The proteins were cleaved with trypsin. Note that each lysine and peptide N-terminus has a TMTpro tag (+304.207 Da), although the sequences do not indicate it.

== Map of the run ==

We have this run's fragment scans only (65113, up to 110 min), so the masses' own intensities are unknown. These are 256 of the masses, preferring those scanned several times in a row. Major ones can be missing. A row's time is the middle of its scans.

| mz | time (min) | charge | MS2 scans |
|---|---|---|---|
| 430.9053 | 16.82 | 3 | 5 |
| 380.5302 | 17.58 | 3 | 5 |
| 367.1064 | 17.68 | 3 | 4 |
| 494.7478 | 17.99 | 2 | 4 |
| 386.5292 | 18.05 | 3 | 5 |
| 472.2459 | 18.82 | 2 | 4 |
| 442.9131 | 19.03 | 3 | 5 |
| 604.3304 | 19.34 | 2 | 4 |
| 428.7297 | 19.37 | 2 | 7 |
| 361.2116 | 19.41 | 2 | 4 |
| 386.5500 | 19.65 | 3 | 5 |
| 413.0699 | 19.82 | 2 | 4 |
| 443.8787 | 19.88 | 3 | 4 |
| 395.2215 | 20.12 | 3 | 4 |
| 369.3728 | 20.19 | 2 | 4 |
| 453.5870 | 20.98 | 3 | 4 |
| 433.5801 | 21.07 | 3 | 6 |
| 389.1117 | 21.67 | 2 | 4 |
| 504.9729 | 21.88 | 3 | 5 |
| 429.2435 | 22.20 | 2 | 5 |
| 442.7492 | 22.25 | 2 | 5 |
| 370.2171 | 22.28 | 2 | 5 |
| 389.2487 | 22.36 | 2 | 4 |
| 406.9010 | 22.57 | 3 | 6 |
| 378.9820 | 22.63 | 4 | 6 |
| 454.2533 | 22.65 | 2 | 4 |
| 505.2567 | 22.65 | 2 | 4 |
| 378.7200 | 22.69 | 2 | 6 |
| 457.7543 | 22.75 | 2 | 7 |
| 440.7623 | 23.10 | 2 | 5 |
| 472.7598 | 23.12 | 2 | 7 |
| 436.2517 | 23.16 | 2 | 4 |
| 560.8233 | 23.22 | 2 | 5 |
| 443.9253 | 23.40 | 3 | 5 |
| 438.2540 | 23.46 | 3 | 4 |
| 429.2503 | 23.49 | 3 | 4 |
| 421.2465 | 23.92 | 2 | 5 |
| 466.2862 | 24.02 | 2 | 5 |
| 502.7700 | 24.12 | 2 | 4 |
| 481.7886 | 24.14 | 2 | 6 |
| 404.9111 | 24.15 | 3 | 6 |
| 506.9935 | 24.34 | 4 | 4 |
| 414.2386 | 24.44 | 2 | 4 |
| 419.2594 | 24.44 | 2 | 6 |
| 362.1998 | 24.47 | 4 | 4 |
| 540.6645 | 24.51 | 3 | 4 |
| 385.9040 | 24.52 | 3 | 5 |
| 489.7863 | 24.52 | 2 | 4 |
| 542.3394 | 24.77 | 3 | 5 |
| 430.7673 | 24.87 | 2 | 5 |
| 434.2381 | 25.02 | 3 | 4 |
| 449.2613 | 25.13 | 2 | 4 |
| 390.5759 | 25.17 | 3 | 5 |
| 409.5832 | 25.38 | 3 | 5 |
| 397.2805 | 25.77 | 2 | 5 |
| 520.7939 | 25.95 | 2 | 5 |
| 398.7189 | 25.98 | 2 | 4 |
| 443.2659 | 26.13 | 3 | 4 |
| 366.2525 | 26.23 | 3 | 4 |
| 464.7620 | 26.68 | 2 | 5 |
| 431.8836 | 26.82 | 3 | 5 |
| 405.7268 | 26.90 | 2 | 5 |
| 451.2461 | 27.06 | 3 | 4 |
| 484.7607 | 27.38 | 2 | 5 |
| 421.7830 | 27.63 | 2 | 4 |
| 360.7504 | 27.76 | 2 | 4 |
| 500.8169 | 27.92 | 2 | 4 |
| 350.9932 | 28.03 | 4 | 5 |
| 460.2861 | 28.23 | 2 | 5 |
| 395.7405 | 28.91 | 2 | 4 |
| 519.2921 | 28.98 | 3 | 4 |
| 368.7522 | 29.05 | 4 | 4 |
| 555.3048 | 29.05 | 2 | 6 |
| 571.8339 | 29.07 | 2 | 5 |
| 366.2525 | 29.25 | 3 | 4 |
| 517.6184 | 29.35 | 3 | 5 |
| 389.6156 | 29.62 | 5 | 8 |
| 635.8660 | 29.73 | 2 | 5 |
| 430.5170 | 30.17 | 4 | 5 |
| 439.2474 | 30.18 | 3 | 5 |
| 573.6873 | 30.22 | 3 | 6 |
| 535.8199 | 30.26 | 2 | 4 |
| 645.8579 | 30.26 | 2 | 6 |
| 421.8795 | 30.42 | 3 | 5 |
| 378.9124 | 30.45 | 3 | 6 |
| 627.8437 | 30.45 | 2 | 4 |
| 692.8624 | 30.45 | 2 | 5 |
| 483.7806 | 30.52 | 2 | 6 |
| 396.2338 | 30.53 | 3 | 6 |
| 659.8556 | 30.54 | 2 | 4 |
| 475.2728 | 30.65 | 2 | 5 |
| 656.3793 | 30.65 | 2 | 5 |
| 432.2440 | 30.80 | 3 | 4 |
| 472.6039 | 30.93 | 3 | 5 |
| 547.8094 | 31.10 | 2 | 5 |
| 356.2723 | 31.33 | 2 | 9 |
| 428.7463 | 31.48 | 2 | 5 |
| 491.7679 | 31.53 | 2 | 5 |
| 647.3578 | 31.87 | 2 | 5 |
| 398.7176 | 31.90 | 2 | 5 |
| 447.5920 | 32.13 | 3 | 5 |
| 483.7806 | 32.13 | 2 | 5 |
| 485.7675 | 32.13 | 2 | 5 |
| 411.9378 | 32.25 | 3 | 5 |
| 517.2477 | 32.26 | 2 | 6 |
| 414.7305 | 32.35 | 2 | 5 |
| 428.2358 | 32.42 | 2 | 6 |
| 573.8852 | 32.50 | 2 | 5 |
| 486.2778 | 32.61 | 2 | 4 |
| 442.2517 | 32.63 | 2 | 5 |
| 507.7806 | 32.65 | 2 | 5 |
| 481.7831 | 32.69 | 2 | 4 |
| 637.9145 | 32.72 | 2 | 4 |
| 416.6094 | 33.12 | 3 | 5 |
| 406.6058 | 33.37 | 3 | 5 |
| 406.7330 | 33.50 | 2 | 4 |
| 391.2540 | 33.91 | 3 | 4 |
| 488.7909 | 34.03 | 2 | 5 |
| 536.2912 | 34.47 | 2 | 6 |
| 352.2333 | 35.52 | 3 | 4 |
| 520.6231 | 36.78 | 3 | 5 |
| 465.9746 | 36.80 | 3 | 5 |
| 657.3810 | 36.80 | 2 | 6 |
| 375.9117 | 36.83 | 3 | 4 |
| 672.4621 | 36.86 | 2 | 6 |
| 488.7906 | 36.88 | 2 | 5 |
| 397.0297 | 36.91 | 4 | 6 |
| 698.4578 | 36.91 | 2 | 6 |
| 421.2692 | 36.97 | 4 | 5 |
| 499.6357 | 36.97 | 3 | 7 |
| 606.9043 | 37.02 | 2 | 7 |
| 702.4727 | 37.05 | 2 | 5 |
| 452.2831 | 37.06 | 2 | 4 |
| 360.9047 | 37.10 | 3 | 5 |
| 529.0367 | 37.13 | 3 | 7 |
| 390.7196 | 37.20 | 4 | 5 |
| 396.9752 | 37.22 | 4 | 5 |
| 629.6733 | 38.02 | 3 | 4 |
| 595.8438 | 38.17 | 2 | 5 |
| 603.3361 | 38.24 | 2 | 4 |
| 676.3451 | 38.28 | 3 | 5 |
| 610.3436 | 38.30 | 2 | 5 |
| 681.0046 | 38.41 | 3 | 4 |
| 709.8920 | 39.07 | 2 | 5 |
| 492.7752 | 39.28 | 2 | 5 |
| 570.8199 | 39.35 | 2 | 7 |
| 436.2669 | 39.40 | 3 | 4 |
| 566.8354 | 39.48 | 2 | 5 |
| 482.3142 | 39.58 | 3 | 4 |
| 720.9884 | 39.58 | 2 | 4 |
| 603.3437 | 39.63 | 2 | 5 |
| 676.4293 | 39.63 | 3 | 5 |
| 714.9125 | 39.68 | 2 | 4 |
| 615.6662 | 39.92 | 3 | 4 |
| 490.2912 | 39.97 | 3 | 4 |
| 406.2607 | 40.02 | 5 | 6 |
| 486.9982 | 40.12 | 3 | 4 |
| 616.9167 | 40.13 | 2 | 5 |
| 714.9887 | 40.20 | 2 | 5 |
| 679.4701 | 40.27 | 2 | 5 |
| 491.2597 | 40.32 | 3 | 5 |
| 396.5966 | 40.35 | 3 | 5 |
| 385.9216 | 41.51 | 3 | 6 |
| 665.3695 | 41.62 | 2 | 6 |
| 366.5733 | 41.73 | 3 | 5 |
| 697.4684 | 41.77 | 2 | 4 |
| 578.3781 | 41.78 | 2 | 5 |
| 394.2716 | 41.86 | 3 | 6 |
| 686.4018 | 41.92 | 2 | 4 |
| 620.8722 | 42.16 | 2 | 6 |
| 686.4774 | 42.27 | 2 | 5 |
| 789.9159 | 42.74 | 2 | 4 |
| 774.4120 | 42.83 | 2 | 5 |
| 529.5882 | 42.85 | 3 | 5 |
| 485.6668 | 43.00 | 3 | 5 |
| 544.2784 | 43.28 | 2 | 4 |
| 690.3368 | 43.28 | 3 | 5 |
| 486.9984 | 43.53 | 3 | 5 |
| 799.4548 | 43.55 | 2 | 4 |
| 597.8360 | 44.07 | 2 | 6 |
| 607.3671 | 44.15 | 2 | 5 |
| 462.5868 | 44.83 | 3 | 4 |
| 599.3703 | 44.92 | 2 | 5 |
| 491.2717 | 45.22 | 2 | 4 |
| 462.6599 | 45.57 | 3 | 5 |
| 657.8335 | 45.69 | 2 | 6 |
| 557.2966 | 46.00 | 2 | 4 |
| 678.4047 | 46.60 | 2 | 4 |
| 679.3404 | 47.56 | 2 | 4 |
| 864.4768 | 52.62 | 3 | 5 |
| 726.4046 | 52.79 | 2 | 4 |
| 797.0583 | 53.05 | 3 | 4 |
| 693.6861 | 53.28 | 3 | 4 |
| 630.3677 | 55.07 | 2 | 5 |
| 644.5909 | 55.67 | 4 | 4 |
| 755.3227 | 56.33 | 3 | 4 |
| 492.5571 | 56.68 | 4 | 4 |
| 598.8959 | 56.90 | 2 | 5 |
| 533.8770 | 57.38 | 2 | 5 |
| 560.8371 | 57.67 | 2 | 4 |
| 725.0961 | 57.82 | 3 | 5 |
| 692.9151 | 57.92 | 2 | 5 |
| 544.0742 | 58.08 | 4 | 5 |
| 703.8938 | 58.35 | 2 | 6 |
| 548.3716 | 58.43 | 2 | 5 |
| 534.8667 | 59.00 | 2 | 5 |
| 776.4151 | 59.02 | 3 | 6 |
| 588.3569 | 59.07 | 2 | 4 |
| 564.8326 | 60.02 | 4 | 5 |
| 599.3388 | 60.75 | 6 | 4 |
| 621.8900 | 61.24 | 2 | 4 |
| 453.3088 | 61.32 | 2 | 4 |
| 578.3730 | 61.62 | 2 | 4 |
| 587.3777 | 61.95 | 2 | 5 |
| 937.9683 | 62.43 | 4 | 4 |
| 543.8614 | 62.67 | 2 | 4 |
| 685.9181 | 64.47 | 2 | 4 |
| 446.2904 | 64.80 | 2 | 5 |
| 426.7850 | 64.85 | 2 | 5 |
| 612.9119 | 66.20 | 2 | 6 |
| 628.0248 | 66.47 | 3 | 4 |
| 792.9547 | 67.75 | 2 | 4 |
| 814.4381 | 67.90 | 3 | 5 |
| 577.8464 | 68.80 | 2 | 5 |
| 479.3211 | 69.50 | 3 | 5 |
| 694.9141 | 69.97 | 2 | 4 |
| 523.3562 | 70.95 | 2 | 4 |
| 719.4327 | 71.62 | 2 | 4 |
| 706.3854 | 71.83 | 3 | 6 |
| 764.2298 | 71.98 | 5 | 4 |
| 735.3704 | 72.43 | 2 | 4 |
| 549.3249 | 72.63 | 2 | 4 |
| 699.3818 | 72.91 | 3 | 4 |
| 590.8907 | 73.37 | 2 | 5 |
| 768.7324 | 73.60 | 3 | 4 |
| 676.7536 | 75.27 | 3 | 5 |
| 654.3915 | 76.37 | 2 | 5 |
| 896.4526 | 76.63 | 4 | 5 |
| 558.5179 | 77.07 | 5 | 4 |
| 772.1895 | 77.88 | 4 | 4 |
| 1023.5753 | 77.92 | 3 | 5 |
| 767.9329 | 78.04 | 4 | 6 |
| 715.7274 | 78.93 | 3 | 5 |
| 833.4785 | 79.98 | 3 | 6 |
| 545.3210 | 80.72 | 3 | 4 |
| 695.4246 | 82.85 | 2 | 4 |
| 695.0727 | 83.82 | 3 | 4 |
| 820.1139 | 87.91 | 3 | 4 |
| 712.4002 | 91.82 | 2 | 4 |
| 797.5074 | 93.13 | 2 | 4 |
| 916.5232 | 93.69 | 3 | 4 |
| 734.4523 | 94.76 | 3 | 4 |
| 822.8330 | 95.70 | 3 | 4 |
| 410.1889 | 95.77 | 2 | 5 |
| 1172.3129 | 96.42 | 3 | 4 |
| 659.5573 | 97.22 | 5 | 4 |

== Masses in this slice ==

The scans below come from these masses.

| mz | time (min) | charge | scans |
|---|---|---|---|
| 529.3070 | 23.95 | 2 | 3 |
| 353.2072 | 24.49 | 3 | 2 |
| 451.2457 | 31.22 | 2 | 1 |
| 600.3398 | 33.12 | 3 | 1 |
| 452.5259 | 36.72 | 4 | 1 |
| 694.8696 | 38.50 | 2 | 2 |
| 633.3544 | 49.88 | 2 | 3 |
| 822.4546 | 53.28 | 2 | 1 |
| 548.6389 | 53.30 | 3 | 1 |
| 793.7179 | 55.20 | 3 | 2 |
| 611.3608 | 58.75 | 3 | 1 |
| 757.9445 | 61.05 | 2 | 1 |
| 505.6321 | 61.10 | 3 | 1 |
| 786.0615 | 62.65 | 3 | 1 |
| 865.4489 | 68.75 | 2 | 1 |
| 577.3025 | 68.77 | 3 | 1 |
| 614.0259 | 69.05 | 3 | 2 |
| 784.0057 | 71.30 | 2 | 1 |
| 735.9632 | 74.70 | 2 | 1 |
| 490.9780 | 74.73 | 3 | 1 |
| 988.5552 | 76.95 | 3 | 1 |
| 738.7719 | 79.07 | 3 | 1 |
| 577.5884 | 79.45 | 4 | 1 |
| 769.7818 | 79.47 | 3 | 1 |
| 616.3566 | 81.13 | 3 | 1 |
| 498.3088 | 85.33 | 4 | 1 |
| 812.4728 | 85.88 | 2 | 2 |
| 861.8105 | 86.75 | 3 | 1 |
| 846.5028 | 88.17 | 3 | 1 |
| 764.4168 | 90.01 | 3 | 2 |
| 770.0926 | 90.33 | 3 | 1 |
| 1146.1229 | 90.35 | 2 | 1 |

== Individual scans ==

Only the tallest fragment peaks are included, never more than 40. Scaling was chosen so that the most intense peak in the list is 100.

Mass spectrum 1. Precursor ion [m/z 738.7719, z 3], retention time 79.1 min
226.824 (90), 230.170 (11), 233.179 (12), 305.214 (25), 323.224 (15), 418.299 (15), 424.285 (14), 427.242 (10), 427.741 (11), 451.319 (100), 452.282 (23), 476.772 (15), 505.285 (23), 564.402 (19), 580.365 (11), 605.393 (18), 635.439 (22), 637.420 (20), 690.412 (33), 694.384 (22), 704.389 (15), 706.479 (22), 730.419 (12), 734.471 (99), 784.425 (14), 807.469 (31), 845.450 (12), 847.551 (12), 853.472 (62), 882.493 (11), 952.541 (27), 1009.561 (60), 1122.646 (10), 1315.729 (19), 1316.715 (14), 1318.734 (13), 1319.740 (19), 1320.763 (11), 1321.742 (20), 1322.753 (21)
What each peak is:
m/z 451.319: y1 +K
m/z 637.420: y3 +SV
m/z 734.471: y4 +P
m/z 847.551: y5 +L
m/z 424.285: y5^2
m/z 418.299: b1 +I
m/z 690.412: b5
m/z 853.472: b6 +Y
m/z 952.541: b7 +V
m/z 1009.561: b8 +G
m/z 1122.646: b9 +I
m/z 305.214: whole tag
Putative peptide: ITGGGYVGIGTSLPSVK (prob. 99%)

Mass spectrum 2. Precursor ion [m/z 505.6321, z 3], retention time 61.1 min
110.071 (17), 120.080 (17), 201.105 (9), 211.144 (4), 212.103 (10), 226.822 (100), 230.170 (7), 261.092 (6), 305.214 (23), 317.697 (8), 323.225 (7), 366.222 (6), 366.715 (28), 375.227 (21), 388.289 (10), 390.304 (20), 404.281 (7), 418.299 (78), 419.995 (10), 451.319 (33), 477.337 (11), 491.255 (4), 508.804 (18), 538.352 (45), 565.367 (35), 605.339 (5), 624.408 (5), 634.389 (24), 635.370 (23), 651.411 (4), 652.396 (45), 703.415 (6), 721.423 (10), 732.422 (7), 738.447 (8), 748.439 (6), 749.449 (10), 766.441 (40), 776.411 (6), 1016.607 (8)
What each peak is:
m/z 451.319: y1 +K
m/z 538.352: y2 +S
m/z 749.449: y4 +PN
m/z 375.227: y4^2
m/z 418.299: b1 +L
m/z 565.367: b2 +F
m/z 652.396: b3 +S
m/z 766.441: b4 +N
m/z 635.370: y3-17
m/z 317.697: y3-18^2
m/z 732.422: y4-17
m/z 366.222: y4-18^2
m/z 366.715: y4-17^2
m/z 634.389: b3-18
m/z 390.304: a1
m/z 624.408: a3
m/z 738.447: a4
m/z 212.103: int(NP)
m/z 120.080: Imm-F
m/z 305.214: whole tag
Putative peptide: LFSNPNSK (prob. 99%)

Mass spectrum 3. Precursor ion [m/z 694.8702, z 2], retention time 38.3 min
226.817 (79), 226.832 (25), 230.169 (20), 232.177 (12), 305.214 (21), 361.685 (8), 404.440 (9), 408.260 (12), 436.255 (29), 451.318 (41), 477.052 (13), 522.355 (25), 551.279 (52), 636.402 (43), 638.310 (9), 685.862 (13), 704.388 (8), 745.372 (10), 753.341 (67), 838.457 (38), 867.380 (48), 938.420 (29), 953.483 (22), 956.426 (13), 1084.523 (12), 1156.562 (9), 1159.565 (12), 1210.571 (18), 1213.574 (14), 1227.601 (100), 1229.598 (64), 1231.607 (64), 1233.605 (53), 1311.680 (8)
What each peak is:
m/z 451.318: y1 +K
m/z 522.355: y2 +A
m/z 636.402: y3 +N
m/z 838.457: y5 +SD
m/z 953.483: y6 +N[Deamidated]
m/z 436.255: b1 +M
m/z 551.279: b2 +N[Deamidated]
m/z 638.310: b3 +S
m/z 753.341: b4 +D
m/z 867.380: b5 +N
m/z 938.420: b6 +A
m/z 408.260: a1
m/z 685.862: precursor-18^2
m/z 305.214: whole tag
Putative peptide: MN[Deamidated]SDNAK (prob. 99%)

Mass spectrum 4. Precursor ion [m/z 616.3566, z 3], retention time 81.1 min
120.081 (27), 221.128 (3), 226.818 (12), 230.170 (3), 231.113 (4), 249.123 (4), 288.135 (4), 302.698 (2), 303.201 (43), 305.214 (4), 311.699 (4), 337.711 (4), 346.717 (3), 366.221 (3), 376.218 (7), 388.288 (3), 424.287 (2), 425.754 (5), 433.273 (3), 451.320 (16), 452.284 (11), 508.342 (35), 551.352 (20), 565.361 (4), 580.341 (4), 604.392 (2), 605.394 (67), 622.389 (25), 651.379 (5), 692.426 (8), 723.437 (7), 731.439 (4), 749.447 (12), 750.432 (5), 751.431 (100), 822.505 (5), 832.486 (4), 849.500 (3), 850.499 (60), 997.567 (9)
What each peak is:
m/z 451.320: y1 +K
m/z 508.342: y2 +G
m/z 605.394: y3 +P
m/z 303.201: y3^2
m/z 692.426: y4 +S
m/z 346.717: y4^2
m/z 749.447: y5 +G
m/z 425.754: y6^2 +T
m/z 452.284: b1 +F
m/z 551.352: b2 +V
m/z 622.389: b3 +A
m/z 751.431: b4 +E
m/z 850.499: b5 +V
m/z 997.567: b6 +F
m/z 337.711: y4-18^2
m/z 731.439: y5-18
m/z 366.221: y5-18^2
m/z 832.486: b5-18
m/z 424.287: a1
m/z 723.437: a4
m/z 822.505: a5
m/z 221.128: int(FT-28)
m/z 231.113: int(FT-18)
m/z 249.123: int(FT)
m/z 120.081: Imm-F
m/z 305.214: whole tag
Putative peptide: FVAEVFTGSPGK (prob. 99%)

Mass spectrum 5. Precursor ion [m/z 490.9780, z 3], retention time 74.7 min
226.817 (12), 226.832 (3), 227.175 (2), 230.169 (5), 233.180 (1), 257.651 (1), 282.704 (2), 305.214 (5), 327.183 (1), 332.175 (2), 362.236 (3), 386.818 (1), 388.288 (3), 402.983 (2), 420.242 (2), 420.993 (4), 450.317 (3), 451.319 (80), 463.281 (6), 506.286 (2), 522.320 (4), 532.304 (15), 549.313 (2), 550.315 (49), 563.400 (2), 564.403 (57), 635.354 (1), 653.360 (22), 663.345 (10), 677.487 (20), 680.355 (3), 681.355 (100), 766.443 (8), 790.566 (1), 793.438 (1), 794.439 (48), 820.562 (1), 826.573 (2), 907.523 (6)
What each peak is:
m/z 451.319: y1 +K
m/z 564.403: y2 +L
m/z 282.704: y2^2
m/z 677.487: y3 +L
m/z 790.566: y4 +I
m/z 362.236: b1 +G
m/z 463.281: b2 +T
m/z 550.315: b3 +S
m/z 681.355: b4 +M
m/z 794.439: b5 +I
m/z 907.523: b6 +L
m/z 532.304: b3-18
m/z 663.345: b4-18
m/z 522.320: a3
m/z 653.360: a4
m/z 766.443: a5
m/z 227.175: int(IL)
m/z 305.214: whole tag
Putative peptide: GTSMILLK (prob. 99%)

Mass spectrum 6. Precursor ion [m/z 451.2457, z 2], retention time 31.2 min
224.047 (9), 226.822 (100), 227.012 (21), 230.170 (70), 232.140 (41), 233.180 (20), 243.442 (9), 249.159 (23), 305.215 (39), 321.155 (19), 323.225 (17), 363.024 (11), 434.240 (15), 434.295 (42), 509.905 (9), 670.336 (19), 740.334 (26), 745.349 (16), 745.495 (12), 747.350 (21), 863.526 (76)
What each peak is: no ion series assigned
Putative peptide: no confident match

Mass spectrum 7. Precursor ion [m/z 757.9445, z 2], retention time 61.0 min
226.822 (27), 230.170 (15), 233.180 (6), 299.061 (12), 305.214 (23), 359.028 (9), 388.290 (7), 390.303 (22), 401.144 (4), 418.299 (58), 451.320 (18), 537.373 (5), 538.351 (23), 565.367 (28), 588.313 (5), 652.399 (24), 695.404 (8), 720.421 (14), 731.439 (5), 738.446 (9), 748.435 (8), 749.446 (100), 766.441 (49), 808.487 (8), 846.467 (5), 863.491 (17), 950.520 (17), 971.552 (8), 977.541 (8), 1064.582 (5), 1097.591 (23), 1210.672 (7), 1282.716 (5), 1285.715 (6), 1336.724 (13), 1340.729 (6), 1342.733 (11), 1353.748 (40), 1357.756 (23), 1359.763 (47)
The same neutral mass as scan 2, at another charge and at about the same time. Recurring here: scan 2's b1, b2, b3, b4, y1, y2 and y4.
What each peak is:
m/z 451.320: y1 +K
m/z 538.351: y2 +S
m/z 749.446: y4 +PN
m/z 950.520: y6 +SN
m/z 1097.591: y7 +F
m/z 418.299: b1 +L
m/z 565.367: b2 +F
m/z 652.399: b3 +S
m/z 766.441: b4 +N
m/z 863.491: b5 +P
m/z 977.541: b6 +N
m/z 731.439: y4-18
m/z 748.435: b4-18
m/z 846.467: b5-17
m/z 390.303: a1
m/z 537.373: a2
m/z 738.446: a4
m/z 305.214: whole tag
Putative peptide: LFSNPNSK (prob. 99%)

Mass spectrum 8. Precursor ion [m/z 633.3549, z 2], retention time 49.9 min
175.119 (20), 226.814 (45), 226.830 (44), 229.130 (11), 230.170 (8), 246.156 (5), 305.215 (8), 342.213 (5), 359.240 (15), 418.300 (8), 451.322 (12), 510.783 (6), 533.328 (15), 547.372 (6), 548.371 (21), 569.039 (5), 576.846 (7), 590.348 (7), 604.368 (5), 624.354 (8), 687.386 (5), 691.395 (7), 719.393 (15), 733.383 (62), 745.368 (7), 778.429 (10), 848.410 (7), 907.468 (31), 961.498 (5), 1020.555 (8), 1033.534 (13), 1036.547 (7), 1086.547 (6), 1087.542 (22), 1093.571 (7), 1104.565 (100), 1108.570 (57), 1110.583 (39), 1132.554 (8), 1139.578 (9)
What each peak is:
m/z 175.119: y1 +R
m/z 246.156: y2 +A
m/z 359.240: y3 +I
m/z 733.383: y7
m/z 848.410: y8 +D
m/z 418.300: b1 +L
m/z 533.328: b2 +D
m/z 691.395: b4 +SA
m/z 778.429: b5 +S
m/z 907.468: b6 +E
m/z 1020.555: b7 +I
m/z 229.130: y2-17
m/z 342.213: y3-17
m/z 624.354: precursor-18^2
m/z 305.215: whole tag
Putative peptide: LDSASEIAR (prob. 99%)

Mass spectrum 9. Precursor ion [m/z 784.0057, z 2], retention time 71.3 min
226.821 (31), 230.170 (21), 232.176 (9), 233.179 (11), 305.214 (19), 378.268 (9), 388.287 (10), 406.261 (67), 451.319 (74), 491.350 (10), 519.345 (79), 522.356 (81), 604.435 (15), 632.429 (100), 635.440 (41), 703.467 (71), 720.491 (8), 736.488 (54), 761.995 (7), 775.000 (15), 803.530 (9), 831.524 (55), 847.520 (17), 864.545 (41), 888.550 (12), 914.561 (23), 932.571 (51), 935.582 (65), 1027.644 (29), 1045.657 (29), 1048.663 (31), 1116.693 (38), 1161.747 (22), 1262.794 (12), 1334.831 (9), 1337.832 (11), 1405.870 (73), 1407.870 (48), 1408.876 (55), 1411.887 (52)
What each peak is:
m/z 451.319: y1 +K
m/z 522.356: y2 +A
m/z 635.440: y3 +I
m/z 736.488: y4 +T
m/z 864.545: y5 +Q
m/z 935.582: y6 +A
m/z 1048.663: y7 +L
m/z 1161.747: y8 +L
m/z 406.261: b1 +T
m/z 519.345: b2 +L
m/z 632.429: b3 +L
m/z 703.467: b4 +A
m/z 831.524: b5 +Q
m/z 932.571: b6 +T
m/z 1045.657: b7 +I
m/z 1116.693: b8 +A
m/z 847.520: y5-17
m/z 914.561: b6-18
m/z 1027.644: b7-18
m/z 378.268: a1
m/z 491.350: a2
m/z 604.435: a3
m/z 803.530: a5
m/z 775.000: precursor-18^2
m/z 305.214: whole tag
Putative peptide: TLLAQTIAK (prob. 99%)

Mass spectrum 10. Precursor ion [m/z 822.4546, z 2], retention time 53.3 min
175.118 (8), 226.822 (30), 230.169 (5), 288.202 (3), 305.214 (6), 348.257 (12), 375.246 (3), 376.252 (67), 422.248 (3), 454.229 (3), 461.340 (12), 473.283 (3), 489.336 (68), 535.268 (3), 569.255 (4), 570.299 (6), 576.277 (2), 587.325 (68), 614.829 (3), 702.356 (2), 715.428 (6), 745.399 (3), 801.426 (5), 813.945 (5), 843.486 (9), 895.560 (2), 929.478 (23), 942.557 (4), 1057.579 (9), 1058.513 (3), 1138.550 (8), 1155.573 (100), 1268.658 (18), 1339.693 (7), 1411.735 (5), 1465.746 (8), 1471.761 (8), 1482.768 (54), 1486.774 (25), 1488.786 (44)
What each peak is:
m/z 175.118: y1 +R
m/z 288.202: y2 +L
m/z 473.283: y4 +GQ
m/z 587.325: y5 +N
m/z 702.356: y6 +D
m/z 801.426: y7 +V
m/z 929.478: y9 +GA
m/z 1058.513: y10 +E
m/z 1155.573: y11 +P
m/z 1268.658: y12 +I
m/z 376.252: b1 +A
m/z 489.336: b2 +I
m/z 715.428: b4 +PE
m/z 843.486: b6 +GA
m/z 942.557: b7 +V
m/z 1057.579: b8 +D
m/z 570.299: y5-17
m/z 1138.550: y11-17
m/z 1339.693: b11-17
m/z 348.257: a1
m/z 461.340: a2
m/z 813.945: precursor-17^2
m/z 454.229: int(PEGAV)
m/z 569.255: int(PEGAVD)
m/z 305.214: whole tag
Putative peptide: AIPEGAVDNGQLR (prob. 99%)

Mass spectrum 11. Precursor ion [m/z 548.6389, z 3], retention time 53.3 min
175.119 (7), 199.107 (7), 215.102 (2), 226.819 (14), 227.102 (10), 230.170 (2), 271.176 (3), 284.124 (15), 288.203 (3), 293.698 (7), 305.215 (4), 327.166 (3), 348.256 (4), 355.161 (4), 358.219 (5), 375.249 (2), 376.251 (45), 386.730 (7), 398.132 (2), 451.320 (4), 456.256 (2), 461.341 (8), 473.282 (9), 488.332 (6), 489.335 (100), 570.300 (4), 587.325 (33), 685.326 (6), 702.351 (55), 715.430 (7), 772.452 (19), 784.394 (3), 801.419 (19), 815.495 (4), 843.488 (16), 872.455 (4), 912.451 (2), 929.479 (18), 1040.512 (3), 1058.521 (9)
The same neutral mass as scan 10, in a different charge state and at about the same time. Shared peaks include that scan's y1, y2, y4, y5, y6, y7, y9 and y10.
What each peak is:
m/z 175.119: y1 +R
m/z 288.203: y2 +L
m/z 473.282: y4 +GQ
m/z 587.325: y5 +N
m/z 702.351: y6 +D
m/z 801.419: y7 +V
m/z 872.455: y8 +A
m/z 929.479: y9 +G
m/z 1058.521: y10 +E
m/z 376.251: b1 +A
m/z 489.335: b2 +I
m/z 715.430: b4 +PE
m/z 772.452: b5 +G
m/z 843.488: b6 +A
m/z 271.176: y2-17
m/z 456.256: y4-17
m/z 570.300: y5-17
m/z 685.326: y6-17
m/z 784.394: y7-17
m/z 912.451: y9-17
m/z 1040.512: y10-18
m/z 348.256: a1
m/z 461.341: a2
m/z 815.495: a6
m/z 199.107: int(PE-28)
m/z 215.102: int(VD)
m/z 227.102: int(PE)
m/z 284.124: int(PEG)
m/z 355.161: int(PEGA)
m/z 305.215: whole tag
Putative peptide: AIPEGAVDNGQLR (prob. 99%)

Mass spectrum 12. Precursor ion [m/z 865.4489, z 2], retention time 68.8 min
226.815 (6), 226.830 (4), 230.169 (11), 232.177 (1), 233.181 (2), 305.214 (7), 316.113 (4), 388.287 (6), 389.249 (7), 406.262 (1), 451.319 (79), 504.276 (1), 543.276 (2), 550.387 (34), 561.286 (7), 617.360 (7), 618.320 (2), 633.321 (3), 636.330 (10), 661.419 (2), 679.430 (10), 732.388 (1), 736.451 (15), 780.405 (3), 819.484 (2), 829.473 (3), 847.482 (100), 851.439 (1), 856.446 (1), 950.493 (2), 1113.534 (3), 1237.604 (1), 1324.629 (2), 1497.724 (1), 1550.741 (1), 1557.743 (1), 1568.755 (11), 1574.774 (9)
What each peak is:
m/z 389.249: y3 +TLR
m/z 504.276: y4 +D
m/z 617.360: y5 +L
m/z 732.388: y6 +D
m/z 950.493: y8 +AF
m/z 1237.604: y11 +TGE
m/z 1324.629: y12 +S
m/z 406.262: b1 +T
m/z 780.405: b5
m/z 851.439: b6 +A
m/z 1113.534: b8 +FD
m/z 856.446: precursor-18^2
m/z 305.214: whole tag
Putative peptide: TSTGEAFDLDTLR (prob. 90%)

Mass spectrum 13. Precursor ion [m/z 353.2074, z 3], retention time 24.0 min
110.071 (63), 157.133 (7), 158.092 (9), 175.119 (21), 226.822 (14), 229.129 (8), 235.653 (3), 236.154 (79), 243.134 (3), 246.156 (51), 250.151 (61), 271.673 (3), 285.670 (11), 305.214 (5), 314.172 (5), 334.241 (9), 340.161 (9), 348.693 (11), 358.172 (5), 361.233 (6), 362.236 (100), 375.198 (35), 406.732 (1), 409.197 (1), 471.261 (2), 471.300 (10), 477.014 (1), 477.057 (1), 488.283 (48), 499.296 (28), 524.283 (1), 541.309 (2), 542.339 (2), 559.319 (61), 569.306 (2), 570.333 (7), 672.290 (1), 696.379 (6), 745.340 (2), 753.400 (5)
What each peak is:
m/z 175.119: y1 +R
m/z 246.156: y2 +A
m/z 375.198: y3 +E
m/z 488.283: y4 +I
m/z 559.319: y5 +A
m/z 696.379: y6 +H
m/z 348.693: y6^2
m/z 362.236: b1 +G
m/z 499.296: b2 +H
m/z 250.151: b2^2
m/z 570.333: b3 +A
m/z 285.670: b3^2
m/z 406.732: b5^2 +IE
m/z 158.092: y1-17
m/z 229.129: y2-17
m/z 358.172: y3-17
m/z 471.261: y4-17
m/z 541.309: y5-18
m/z 334.241: a1
m/z 471.300: a2
m/z 542.339: a3
m/z 243.134: int(IE)
m/z 314.172: int(AIE)
m/z 110.071: Imm-H
m/z 305.214: whole tag
Putative peptide: GHAIEAR (prob. 99%)

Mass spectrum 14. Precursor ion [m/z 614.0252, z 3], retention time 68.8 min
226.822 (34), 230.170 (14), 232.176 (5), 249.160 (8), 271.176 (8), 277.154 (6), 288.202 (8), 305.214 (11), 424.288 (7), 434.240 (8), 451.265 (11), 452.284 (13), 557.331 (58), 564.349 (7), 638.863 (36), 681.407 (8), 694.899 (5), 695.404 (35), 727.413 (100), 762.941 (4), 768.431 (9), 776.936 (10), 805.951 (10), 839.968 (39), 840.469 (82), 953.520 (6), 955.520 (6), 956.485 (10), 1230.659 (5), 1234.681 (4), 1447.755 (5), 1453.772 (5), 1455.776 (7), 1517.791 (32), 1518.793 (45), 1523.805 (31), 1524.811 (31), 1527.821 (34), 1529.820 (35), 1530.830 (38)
What each peak is:
m/z 288.202: y2 +LR
m/z 451.265: y3 +Y
m/z 564.349: y4 +L
m/z 727.413: y5 +Y
m/z 956.485: y7 +ND
m/z 694.899: y8^2 +K
m/z 452.284: b1 +F
m/z 557.331: b4^2 +KND
m/z 638.863: b5^2 +Y
m/z 695.404: b6^2 +L
m/z 776.936: b7^2 +Y
m/z 271.176: y2-17
m/z 434.240: y3-17
m/z 768.431: b7-17^2
m/z 424.288: a1
m/z 305.214: whole tag
Putative peptide: FKNDYLYLR (prob. 99%)

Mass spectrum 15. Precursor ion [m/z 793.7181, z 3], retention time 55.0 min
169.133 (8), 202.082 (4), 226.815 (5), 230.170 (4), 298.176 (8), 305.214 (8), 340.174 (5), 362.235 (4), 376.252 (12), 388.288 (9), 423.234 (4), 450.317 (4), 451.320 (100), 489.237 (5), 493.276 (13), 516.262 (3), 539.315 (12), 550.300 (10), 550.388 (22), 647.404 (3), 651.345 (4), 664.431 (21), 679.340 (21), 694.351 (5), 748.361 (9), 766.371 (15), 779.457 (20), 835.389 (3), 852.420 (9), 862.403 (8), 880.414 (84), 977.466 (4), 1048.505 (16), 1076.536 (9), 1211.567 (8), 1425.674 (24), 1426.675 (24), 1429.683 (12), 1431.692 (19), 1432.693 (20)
What each peak is: no ion series assigned
Putative peptide: no peptide assigned

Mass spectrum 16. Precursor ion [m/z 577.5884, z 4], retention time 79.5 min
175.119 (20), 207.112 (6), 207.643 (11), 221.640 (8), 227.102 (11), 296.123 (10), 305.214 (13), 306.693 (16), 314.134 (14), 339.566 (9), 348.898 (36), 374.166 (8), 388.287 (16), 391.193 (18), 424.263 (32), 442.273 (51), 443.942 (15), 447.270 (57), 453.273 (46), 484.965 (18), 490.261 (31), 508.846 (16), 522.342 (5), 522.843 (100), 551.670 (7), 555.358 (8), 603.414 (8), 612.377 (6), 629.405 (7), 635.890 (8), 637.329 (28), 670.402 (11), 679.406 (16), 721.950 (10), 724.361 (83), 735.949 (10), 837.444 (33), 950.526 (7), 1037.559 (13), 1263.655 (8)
What each peak is:
m/z 175.119: y1 +R
m/z 391.193: y3 +TD
m/z 490.261: y4 +V
m/z 637.329: y5 +F
m/z 724.361: y6 +S
m/z 837.444: y7 +L
m/z 950.526: y8 +L
m/z 1037.559: y9 +S
m/z 1263.655: y11 +PE
m/z 442.273: b1 +H
m/z 221.640: b1^2
m/z 555.358: b2 +L
m/z 612.377: b3 +G
m/z 306.693: b3^2
m/z 522.843: b4^2 +K
m/z 348.898: b4^3
m/z 635.890: b6^2 +PE
m/z 424.263: b6^3
m/z 679.406: b7^2 +S
m/z 453.273: b7^3
m/z 735.949: b8^2 +L
m/z 374.166: y3-17
m/z 670.402: b7-18^2
m/z 227.102: int(PE)
m/z 296.123: int(PES-18)
m/z 314.134: int(PES)
m/z 603.414: int(LGK)
m/z 305.214: whole tag
Putative peptide: HLGKPESLLSFVTDR (prob. 99%)

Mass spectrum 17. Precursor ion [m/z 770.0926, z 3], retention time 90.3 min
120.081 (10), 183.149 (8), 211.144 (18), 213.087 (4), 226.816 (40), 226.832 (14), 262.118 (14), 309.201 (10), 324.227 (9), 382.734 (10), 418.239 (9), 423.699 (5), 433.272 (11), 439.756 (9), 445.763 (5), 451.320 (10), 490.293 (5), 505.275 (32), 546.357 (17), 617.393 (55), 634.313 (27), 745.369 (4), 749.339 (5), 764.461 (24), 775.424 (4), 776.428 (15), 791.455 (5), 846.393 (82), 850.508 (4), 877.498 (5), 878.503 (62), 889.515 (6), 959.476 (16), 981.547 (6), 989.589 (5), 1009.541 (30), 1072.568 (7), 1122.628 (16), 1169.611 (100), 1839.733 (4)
What each peak is:
m/z 418.239: y4
m/z 634.313: y6 +SE
m/z 749.339: y7 +D
m/z 846.393: y8 +P
m/z 423.699: y8^2
m/z 959.476: y9 +L
m/z 1072.568: y10 +L
m/z 433.272: b1 +Q
m/z 546.357: b2 +L
m/z 617.393: b3 +A
m/z 764.461: b4 +F
m/z 878.503: b5 +N
m/z 1009.541: b6 +M
m/z 1122.628: b7 +L
m/z 850.508: a5
m/z 981.547: a6
m/z 183.149: int(LP-28)
m/z 211.144: int(LP)
m/z 213.087: int(PD)
m/z 262.118: int(FN)
m/z 324.227: int(LLP)
m/z 120.081: Imm-F
Putative peptide: QLAFNMLP[Oxidation]LLPDSEGSVR selected as M+1 (prob. 85%)

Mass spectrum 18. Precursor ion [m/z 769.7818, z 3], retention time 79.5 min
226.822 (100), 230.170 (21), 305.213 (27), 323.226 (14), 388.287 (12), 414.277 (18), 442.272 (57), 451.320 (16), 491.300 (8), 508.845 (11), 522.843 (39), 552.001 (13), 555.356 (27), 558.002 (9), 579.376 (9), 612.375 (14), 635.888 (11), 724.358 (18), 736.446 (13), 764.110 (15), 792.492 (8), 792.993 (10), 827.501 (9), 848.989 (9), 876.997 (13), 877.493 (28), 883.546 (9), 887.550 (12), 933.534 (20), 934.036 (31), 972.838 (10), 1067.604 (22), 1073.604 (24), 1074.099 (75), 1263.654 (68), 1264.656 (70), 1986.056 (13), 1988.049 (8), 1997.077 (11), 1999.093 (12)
The same neutral mass as scan 16, in a different charge state and at about the same time. Shared peaks include that scan's b1, b2, b3, b4^2, b6^2, y6 and y11.
What each peak is:
m/z 724.358: y6
m/z 1263.654: y11
m/z 876.997: y13^2 +GK
m/z 933.534: y14^2 +L
m/z 442.272: b1 +H
m/z 555.356: b2 +L
m/z 612.375: b3 +G
m/z 522.843: b4^2 +K
m/z 635.888: b6^2 +PE
m/z 792.492: b9^2 +SLL
m/z 827.501: b10-17^2
m/z 414.277: a1
m/z 764.110: precursor-17^3
m/z 305.213: whole tag
m/z 792.993: b9^2 iso1
m/z 934.036: y14^2 iso1
m/z 1264.656: y11 iso1
Putative peptide: HLGKPESLLSFVTDR (prob. 90%)

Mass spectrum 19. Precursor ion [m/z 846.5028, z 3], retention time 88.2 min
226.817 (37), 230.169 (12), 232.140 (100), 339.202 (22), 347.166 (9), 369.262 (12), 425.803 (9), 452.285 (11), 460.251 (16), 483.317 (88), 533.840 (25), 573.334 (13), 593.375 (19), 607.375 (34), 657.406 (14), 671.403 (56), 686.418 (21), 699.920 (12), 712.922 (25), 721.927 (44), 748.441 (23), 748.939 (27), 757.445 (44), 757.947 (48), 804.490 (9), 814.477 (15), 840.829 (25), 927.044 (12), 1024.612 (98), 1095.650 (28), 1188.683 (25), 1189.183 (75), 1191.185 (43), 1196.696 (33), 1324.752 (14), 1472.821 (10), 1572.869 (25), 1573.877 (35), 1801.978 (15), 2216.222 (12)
What each peak is:
m/z 232.140: y2 +GR
m/z 347.166: y3 +D
m/z 460.251: y4 +L
m/z 573.334: y5 +I
m/z 686.418: y6 +L
m/z 814.477: y7 +Q
m/z 1024.612: y9 +PL
m/z 1095.650: y10 +A
m/z 1196.696: y11 +T
m/z 1324.752: y12 +Q
m/z 1572.869: y14 +TF
m/z 369.262: b1^2 +K
m/z 425.803: b2^2 +L
m/z 483.317: b3^2 +D
m/z 533.840: b4^2 +T
m/z 607.375: b5^2 +F
m/z 671.403: b6^2 +Q
m/z 721.927: b7^2 +T
m/z 757.445: b8^2 +A
m/z 712.922: b7-18^2
m/z 748.441: b8-18^2
m/z 748.939: b8-17^2
m/z 840.829: precursor-17^3
m/z 339.202: int(PLQ)
m/z 452.285: int(PLQL)
m/z 757.947: b8^2 iso1
m/z 1573.877: y14 iso1
Putative peptide: KLDTFQTAPLQLILDGR (prob. 99%)

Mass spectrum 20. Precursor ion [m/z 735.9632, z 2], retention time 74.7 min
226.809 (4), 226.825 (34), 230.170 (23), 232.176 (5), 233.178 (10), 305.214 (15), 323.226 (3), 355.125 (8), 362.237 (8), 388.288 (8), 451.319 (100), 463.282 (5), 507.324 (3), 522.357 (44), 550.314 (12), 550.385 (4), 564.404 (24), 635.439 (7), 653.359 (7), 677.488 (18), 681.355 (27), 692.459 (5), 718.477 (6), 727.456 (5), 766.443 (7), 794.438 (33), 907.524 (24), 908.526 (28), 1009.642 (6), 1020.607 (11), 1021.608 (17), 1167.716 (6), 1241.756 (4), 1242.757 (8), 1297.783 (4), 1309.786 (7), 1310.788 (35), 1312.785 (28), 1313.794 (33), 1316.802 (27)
The same neutral mass as scan 5, in a different charge state and at about the same time. Shared peaks include scan 5's b2, b3, b4, b5, b6, y1, y2 and y3.
What each peak is:
m/z 451.319: y1 +K
m/z 564.404: y2 +L
m/z 677.488: y3 +L
m/z 362.237: b1 +G
m/z 463.282: b2 +T
m/z 550.314: b3 +S
m/z 681.355: b4 +M
m/z 794.438: b5 +I
m/z 907.524: b6 +L
m/z 1020.607: b7 +L
m/z 653.359: a4
m/z 766.443: a5
m/z 727.456: precursor-17^2
m/z 305.214: whole tag
Putative peptide: GTSMILLK (prob. 99%)

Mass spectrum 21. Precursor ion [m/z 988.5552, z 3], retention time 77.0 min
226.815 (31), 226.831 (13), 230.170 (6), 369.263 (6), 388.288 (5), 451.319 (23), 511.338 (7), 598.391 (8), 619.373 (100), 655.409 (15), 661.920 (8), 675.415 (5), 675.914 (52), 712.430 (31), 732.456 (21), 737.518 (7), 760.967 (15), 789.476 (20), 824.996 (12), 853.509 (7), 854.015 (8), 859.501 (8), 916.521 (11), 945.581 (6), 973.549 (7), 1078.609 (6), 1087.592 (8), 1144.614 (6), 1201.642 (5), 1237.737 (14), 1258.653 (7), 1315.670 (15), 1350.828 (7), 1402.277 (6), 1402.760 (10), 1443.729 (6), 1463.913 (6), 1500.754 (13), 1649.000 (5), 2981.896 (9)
What each peak is:
m/z 451.319: y1 +K
m/z 598.391: y2 +F
m/z 655.409: y3 +G
m/z 712.430: y4 +G
m/z 859.501: y5 +F
m/z 916.521: y6 +G
m/z 973.549: y7 +G
m/z 1087.592: y9 +GG
m/z 1144.614: y10 +G
m/z 1201.642: y11 +G
m/z 1258.653: y12 +G
m/z 1315.670: y13 +G
m/z 1443.729: y15 +GA
m/z 1500.754: y16 +G
m/z 737.518: b1 +K
m/z 369.263: b1^2
m/z 511.338: b4^2 +GLN
m/z 1237.737: b6 +TD
m/z 619.373: b6^2
m/z 1350.828: b7 +I
m/z 675.914: b7^2
m/z 1463.913: b8 +L
m/z 732.456: b8^2
m/z 760.967: b9^2 +G
m/z 789.476: b10^2 +G
m/z 1649.000: b11 +A
m/z 824.996: b11^2
m/z 853.509: b12^2 +G
m/z 854.015: b12^2 iso1
Putative peptide: KGLNTDILGGAGGGGGGGGFGGFK (prob. 99%)

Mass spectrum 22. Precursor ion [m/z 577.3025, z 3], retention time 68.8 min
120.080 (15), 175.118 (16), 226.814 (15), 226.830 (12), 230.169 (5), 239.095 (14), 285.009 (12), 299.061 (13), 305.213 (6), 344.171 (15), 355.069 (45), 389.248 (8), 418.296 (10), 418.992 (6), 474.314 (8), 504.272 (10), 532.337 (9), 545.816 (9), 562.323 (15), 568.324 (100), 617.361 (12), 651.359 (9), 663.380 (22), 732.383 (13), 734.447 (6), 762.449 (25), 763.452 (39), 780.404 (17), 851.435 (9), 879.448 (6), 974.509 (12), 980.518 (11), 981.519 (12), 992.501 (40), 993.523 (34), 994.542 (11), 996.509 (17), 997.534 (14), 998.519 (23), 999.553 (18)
Same neutral mass as scan 12, in a different charge state and at about the same time. Recurring here: scan 12's b5, b6, y3, y4, y5 and y6.
What each peak is:
m/z 175.118: y1 +R
m/z 389.248: y3 +TL
m/z 504.272: y4 +D
m/z 617.361: y5 +L
m/z 732.383: y6 +D
m/z 879.448: y7 +F
m/z 651.359: b4
m/z 780.404: b5 +E
m/z 851.435: b6 +A
m/z 998.519: b7 +F
m/z 120.080: Imm-F
m/z 305.213: whole tag
Putative peptide: TSTGEAFDLDTLR (prob. 99%)

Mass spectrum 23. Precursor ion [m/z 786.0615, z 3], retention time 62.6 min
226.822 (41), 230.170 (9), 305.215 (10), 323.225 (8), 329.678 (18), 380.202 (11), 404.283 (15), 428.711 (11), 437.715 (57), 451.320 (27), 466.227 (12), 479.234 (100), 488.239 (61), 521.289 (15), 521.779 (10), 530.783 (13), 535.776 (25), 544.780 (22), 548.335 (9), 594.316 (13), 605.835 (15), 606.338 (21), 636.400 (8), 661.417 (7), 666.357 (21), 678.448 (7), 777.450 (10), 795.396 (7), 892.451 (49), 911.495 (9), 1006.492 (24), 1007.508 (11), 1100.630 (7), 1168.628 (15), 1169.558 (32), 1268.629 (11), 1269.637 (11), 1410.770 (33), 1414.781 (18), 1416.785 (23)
What each peak is:
m/z 666.357: y6
m/z 795.396: y7 +E
m/z 892.451: y8 +P
m/z 1006.492: y9 +N
m/z 1169.558: y10 +Y
m/z 1268.629: y11 +V
m/z 521.289: b2 +SE
m/z 329.678: b3^2 +H
m/z 380.202: b4^2 +T
m/z 437.715: b5^2 +D
m/z 488.239: b6^2 +T
m/z 544.780: b7^2 +L
m/z 594.316: b8^2 +V
m/z 428.711: b5-18^2
m/z 479.234: b6-18^2
m/z 535.776: b7-18^2
m/z 305.215: whole tag
m/z 1269.637: y11 iso1
Putative peptide: SEHTDTLVYNPEGALSYR (prob. 99%)

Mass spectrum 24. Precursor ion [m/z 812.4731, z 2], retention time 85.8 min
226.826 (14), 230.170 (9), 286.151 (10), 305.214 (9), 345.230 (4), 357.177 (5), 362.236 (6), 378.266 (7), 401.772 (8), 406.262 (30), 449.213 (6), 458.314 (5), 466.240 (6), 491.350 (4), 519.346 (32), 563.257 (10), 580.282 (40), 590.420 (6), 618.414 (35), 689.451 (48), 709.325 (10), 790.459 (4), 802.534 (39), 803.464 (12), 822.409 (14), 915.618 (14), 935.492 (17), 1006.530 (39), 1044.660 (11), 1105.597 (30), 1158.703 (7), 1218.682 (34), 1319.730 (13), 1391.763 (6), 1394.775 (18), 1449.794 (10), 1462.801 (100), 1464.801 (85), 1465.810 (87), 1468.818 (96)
What each peak is:
m/z 466.240: y3 +YQR
m/z 580.282: y4 +N
m/z 709.325: y5 +E
m/z 822.409: y6 +L
m/z 935.492: y7 +I
m/z 1006.530: y8 +A
m/z 1105.597: y9 +V
m/z 1218.682: y10 +L
m/z 406.262: b1 +T
m/z 519.346: b2 +L
m/z 618.414: b3 +V
m/z 689.451: b4 +A
m/z 802.534: b5 +I
m/z 915.618: b6 +L
m/z 1044.660: b7 +E
m/z 1158.703: b8 +N
m/z 286.151: y2-17
m/z 449.213: y3-17
m/z 563.257: y4-17
m/z 378.266: a1
m/z 491.350: a2
m/z 590.420: a3
m/z 803.464: precursor-18^2
m/z 357.177: int(LEN)
m/z 305.214: whole tag
Putative peptide: TLVAILENYQR (prob. 99%)

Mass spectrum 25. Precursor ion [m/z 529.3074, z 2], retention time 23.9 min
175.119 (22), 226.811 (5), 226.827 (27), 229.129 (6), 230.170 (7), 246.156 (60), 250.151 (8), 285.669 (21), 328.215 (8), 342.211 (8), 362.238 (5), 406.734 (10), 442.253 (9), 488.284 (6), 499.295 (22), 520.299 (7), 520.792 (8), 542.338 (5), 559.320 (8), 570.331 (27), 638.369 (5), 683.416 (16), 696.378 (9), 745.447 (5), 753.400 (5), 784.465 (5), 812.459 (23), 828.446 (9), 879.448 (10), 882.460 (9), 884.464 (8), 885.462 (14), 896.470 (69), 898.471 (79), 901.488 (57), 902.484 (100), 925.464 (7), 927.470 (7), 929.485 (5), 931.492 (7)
The same neutral mass as scan 13, at another charge and at about the same time. Recurring here: that scan's b2, b3, b5^2, y1, y2, y4, y5 and y6.
What each peak is:
m/z 175.119: y1 +R
m/z 246.156: y2 +A
m/z 488.284: y4 +IE
m/z 559.320: y5 +A
m/z 696.378: y6 +H
m/z 362.238: b1 +G
m/z 499.295: b2 +H
m/z 570.331: b3 +A
m/z 683.416: b4 +I
m/z 342.211: b4^2
m/z 812.459: b5 +E
m/z 406.734: b5^2
m/z 442.253: b6^2 +A
m/z 229.129: y2-17
m/z 542.338: a3
m/z 784.465: a5
m/z 520.299: precursor-18^2
m/z 520.792: precursor-17^2
Putative peptide: GHAIEAR (prob. 99%)

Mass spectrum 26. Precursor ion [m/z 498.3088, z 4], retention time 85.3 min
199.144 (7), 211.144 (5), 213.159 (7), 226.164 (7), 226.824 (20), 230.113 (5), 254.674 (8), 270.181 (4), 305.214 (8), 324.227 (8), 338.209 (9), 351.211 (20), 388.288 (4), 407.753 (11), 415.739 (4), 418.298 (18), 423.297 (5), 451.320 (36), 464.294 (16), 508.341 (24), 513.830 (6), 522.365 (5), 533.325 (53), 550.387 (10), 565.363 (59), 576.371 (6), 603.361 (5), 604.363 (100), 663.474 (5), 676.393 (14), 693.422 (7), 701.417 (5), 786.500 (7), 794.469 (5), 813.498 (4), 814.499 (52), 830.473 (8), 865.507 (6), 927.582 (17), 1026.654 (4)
What each peak is:
m/z 451.320: y1 +K
m/z 226.164: y1^2
m/z 508.341: y2 +G
m/z 254.674: y2^2
m/z 565.363: y3 +G
m/z 693.422: y4 +Q
m/z 794.469: y5 +T
m/z 865.507: y6 +A
m/z 418.298: b1 +L
m/z 533.325: b2 +D
m/z 604.363: b3 +A
m/z 701.417: b4 +P
m/z 814.499: b5 +L
m/z 927.582: b6 +I
m/z 1026.654: b7 +V
m/z 676.393: y4-17
m/z 576.371: a3
m/z 786.500: a5
m/z 199.144: int(VV)
m/z 211.144: int(PL)
m/z 213.159: int(IV)
m/z 230.113: int(TQ)
m/z 270.181: int(VVA)
m/z 324.227: int(PLI)
m/z 423.297: int(PLIV)
m/z 522.365: int(PLIVV)
m/z 305.214: whole tag
Putative peptide: LDAPLIVVATQGGK (prob. 99%)

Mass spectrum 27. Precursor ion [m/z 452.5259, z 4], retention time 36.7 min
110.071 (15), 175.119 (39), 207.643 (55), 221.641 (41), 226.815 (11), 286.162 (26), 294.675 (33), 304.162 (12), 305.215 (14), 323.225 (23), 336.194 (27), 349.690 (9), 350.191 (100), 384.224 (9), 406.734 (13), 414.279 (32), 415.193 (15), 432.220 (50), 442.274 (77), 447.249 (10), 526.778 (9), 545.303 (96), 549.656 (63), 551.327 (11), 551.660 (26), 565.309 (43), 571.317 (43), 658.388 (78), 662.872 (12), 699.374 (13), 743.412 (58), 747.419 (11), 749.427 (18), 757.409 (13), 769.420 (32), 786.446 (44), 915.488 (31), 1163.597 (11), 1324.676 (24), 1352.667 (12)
What each peak is:
m/z 175.119: y1 +R
m/z 442.274: b1 +H
m/z 221.641: b1^2
m/z 699.374: b3 +QE
m/z 350.191: b3^2
m/z 406.734: b4^2 +L
m/z 414.279: a1
m/z 110.071: Imm-H
m/z 305.215: whole tag
Putative peptide: HQELGFKAIR (prob. 45%) or HEQLGFKAIR (prob. 10%)
Two adjacent residues could be the other way round.

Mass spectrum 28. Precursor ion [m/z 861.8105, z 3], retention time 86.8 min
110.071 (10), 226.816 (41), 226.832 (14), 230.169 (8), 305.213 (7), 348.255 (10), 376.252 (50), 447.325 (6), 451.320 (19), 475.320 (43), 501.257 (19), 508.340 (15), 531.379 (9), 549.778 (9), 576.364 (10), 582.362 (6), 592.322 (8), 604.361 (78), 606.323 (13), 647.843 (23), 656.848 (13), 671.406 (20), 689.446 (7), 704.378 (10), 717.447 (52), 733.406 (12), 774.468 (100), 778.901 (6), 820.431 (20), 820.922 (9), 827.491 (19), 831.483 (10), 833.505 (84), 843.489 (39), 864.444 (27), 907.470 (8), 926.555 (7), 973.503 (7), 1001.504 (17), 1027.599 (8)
What each peak is:
m/z 451.320: y1 +K
m/z 508.340: y2 +G
m/z 671.406: y3 +Y
m/z 827.491: y5 +GV
m/z 926.555: y6 +V
m/z 1027.599: y7 +T
m/z 733.406: b4
m/z 864.444: b5 +M
m/z 1001.504: b6 +H
m/z 501.257: b6^2
m/z 549.778: b7^2 +P
m/z 606.323: b8^2 +L
m/z 656.848: b9^2 +T
m/z 778.901: b11^2 +LM
m/z 907.470: b14^2 +TVG
m/z 647.843: b9-18^2
m/z 704.378: b10-18^2
m/z 820.431: b12-18^2
m/z 973.503: a6
m/z 110.071: Imm-H
m/z 305.213: whole tag
Putative peptide: LDEAMHPLTLMTVGVYGK (prob. 95%)

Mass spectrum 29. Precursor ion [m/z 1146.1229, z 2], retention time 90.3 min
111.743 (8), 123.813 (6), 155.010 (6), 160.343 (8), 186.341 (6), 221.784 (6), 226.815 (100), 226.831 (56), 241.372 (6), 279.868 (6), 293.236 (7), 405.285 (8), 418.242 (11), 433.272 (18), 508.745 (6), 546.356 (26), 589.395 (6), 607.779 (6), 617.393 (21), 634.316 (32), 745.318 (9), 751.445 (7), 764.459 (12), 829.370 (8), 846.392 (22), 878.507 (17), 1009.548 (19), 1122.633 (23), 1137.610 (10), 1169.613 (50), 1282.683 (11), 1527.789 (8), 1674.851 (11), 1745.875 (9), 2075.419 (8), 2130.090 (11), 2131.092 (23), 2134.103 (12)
What each peak is:
m/z 418.242: y4
m/z 634.316: y6 +SE
m/z 846.392: y8 +PD
m/z 1169.613: y11 +PLL
m/z 1282.683: y12 +L
m/z 1527.789: y14 +NM
m/z 1674.851: y15 +F
m/z 1745.875: y16 +A
m/z 433.272: b1 +Q
m/z 546.356: b2 +L
m/z 617.393: b3 +A
m/z 764.459: b4 +F
m/z 878.507: b5 +N
m/z 1009.548: b6 +M
m/z 1122.633: b7 +L
m/z 829.370: y8-17
m/z 405.285: a1
m/z 589.395: a3
m/z 1137.610: precursor-17^2
Putative peptide: QLAFNMLPLLPDSEGSVR (prob. 99%)

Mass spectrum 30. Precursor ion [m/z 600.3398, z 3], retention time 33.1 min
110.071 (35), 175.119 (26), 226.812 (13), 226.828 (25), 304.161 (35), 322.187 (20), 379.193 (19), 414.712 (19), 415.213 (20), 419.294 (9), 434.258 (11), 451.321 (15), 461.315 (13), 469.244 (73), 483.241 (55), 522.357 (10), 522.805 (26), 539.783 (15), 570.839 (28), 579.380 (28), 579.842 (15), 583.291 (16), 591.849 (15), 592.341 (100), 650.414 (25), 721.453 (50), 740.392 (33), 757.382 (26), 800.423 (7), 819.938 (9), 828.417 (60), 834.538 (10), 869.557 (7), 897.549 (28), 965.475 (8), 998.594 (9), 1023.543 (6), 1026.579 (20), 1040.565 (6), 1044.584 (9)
What each peak is:
m/z 451.321: y1 +K
m/z 522.357: y2 +A
m/z 579.380: y3 +G
m/z 650.414: y4 +A
m/z 721.453: y5 +A
m/z 834.538: y6 +I
m/z 434.258: b1 +E
m/z 757.382: b4 +HGE
m/z 379.193: b4^2
m/z 828.417: b5 +A
m/z 414.712: b5^2
m/z 965.475: b6 +H
m/z 483.241: b6^2
m/z 539.783: b7^2 +I
m/z 800.423: a5
m/z 322.187: int(AHI)
m/z 110.071: Imm-H
m/z 415.213: b5^2 iso1
Putative peptide: EHGEAHIAAGAK (prob. 65%) or EHGEAHLAAGAK (prob. 35%)
Mass alone cannot separate the I and L versions.

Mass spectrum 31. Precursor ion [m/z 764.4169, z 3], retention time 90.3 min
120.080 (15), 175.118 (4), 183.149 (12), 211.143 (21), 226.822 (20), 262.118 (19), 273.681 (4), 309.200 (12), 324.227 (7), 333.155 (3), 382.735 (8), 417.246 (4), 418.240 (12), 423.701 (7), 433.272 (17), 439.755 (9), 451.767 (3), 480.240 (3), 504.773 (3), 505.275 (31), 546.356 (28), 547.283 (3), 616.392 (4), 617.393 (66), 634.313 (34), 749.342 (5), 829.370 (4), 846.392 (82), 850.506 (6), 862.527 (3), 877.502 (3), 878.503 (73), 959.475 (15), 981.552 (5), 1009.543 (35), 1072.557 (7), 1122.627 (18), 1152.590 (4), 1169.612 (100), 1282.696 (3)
The same neutral mass as scan 29, at another charge and at about the same time. Shared peaks include that scan's b5, b6, b7, y4, y6, y8, y11 and y12.
What each peak is:
m/z 175.118: y1 +R
m/z 418.240: y4 +GSV
m/z 547.283: y5 +E
m/z 634.313: y6 +S
m/z 749.342: y7 +D
m/z 846.392: y8 +P
m/z 423.701: y8^2
m/z 959.475: y9 +L
m/z 480.240: y9^2
m/z 1072.557: y10 +L
m/z 1169.612: y11 +P
m/z 1282.696: y12 +L
m/z 433.272: b1 +Q
m/z 546.356: b2 +L
m/z 617.393: b3 +A
m/z 878.503: b5 +FN
m/z 1009.543: b6 +M
m/z 1122.627: b7 +L
m/z 829.370: y8-17
m/z 1152.590: y11-17
m/z 850.506: a5
m/z 981.552: a6
m/z 183.149: int(LP-28)
m/z 211.143: int(LP)
m/z 262.118: int(FN)
m/z 324.227: int(LPL)
m/z 333.155: int(AFN)
m/z 120.080: Imm-F
Putative peptide: QLAFNMLPLLPDSEGSVR (prob. 99%)

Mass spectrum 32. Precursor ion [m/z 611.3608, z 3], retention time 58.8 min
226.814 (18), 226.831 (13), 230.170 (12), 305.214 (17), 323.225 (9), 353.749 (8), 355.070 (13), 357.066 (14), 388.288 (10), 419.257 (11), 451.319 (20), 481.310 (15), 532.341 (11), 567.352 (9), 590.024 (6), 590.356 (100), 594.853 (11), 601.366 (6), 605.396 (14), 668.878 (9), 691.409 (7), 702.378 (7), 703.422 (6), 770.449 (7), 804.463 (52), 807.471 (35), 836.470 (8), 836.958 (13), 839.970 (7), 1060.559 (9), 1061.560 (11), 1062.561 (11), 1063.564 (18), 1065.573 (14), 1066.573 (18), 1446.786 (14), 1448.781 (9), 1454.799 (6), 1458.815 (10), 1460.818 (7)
What each peak is: no ion series assigned
Putative peptide: not identified

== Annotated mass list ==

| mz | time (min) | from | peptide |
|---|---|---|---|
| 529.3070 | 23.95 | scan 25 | GHAIEAR |
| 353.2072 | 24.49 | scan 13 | GHAIEAR |
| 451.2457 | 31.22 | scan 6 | not assigned |
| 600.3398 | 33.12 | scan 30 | EHGEAHIAAGAK (I or L uncertain) |
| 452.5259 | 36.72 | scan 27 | HQELGFKAIR (only a guess) |
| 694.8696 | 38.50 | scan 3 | MN[Deamidated]SDNAK |
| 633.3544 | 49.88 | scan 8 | LDSASEIAR |
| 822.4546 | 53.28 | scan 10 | AIPEGAVDNGQLR |
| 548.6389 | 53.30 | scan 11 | AIPEGAVDNGQLR |
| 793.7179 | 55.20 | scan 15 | not assigned |
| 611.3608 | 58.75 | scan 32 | not assigned |
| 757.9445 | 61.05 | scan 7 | LFSNPNSK |
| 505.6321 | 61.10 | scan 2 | LFSNPNSK |
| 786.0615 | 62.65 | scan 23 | SEHTDTLVYNPEGALSYR |
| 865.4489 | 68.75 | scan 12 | TSTGEAFDLDTLR |
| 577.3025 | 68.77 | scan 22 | TSTGEAFDLDTLR |
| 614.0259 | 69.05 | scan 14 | FKNDYLYLR |
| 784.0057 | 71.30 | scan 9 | TLLAQTIAK |
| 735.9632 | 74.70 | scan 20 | GTSMILLK |
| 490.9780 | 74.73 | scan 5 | GTSMILLK |
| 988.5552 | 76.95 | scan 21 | KGLNTDILGGAGGGGGGGGFGGFK |
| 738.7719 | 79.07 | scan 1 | ITGGGYVGIGTSLPSVK |
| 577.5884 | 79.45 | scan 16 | HLGKPESLLSFVTDR |
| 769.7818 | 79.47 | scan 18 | HLGKPESLLSFVTDR |
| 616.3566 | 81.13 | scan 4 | FVAEVFTGSPGK |
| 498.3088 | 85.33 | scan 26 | LDAPLIVVATQGGK |
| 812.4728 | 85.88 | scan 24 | TLVAILENYQR |
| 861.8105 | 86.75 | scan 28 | LDEAMHPLTLMTVGVYGK |
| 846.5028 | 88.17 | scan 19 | KLDTFQTAPLQLILDGR |
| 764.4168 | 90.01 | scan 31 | QLAFNMLPLLPDSEGSVR |
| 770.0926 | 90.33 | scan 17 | QLAFNMLP[Oxidation]LLPDSEGSVR selected as M+1 |
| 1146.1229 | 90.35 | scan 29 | QLAFNMLPLLPDSEGSVR |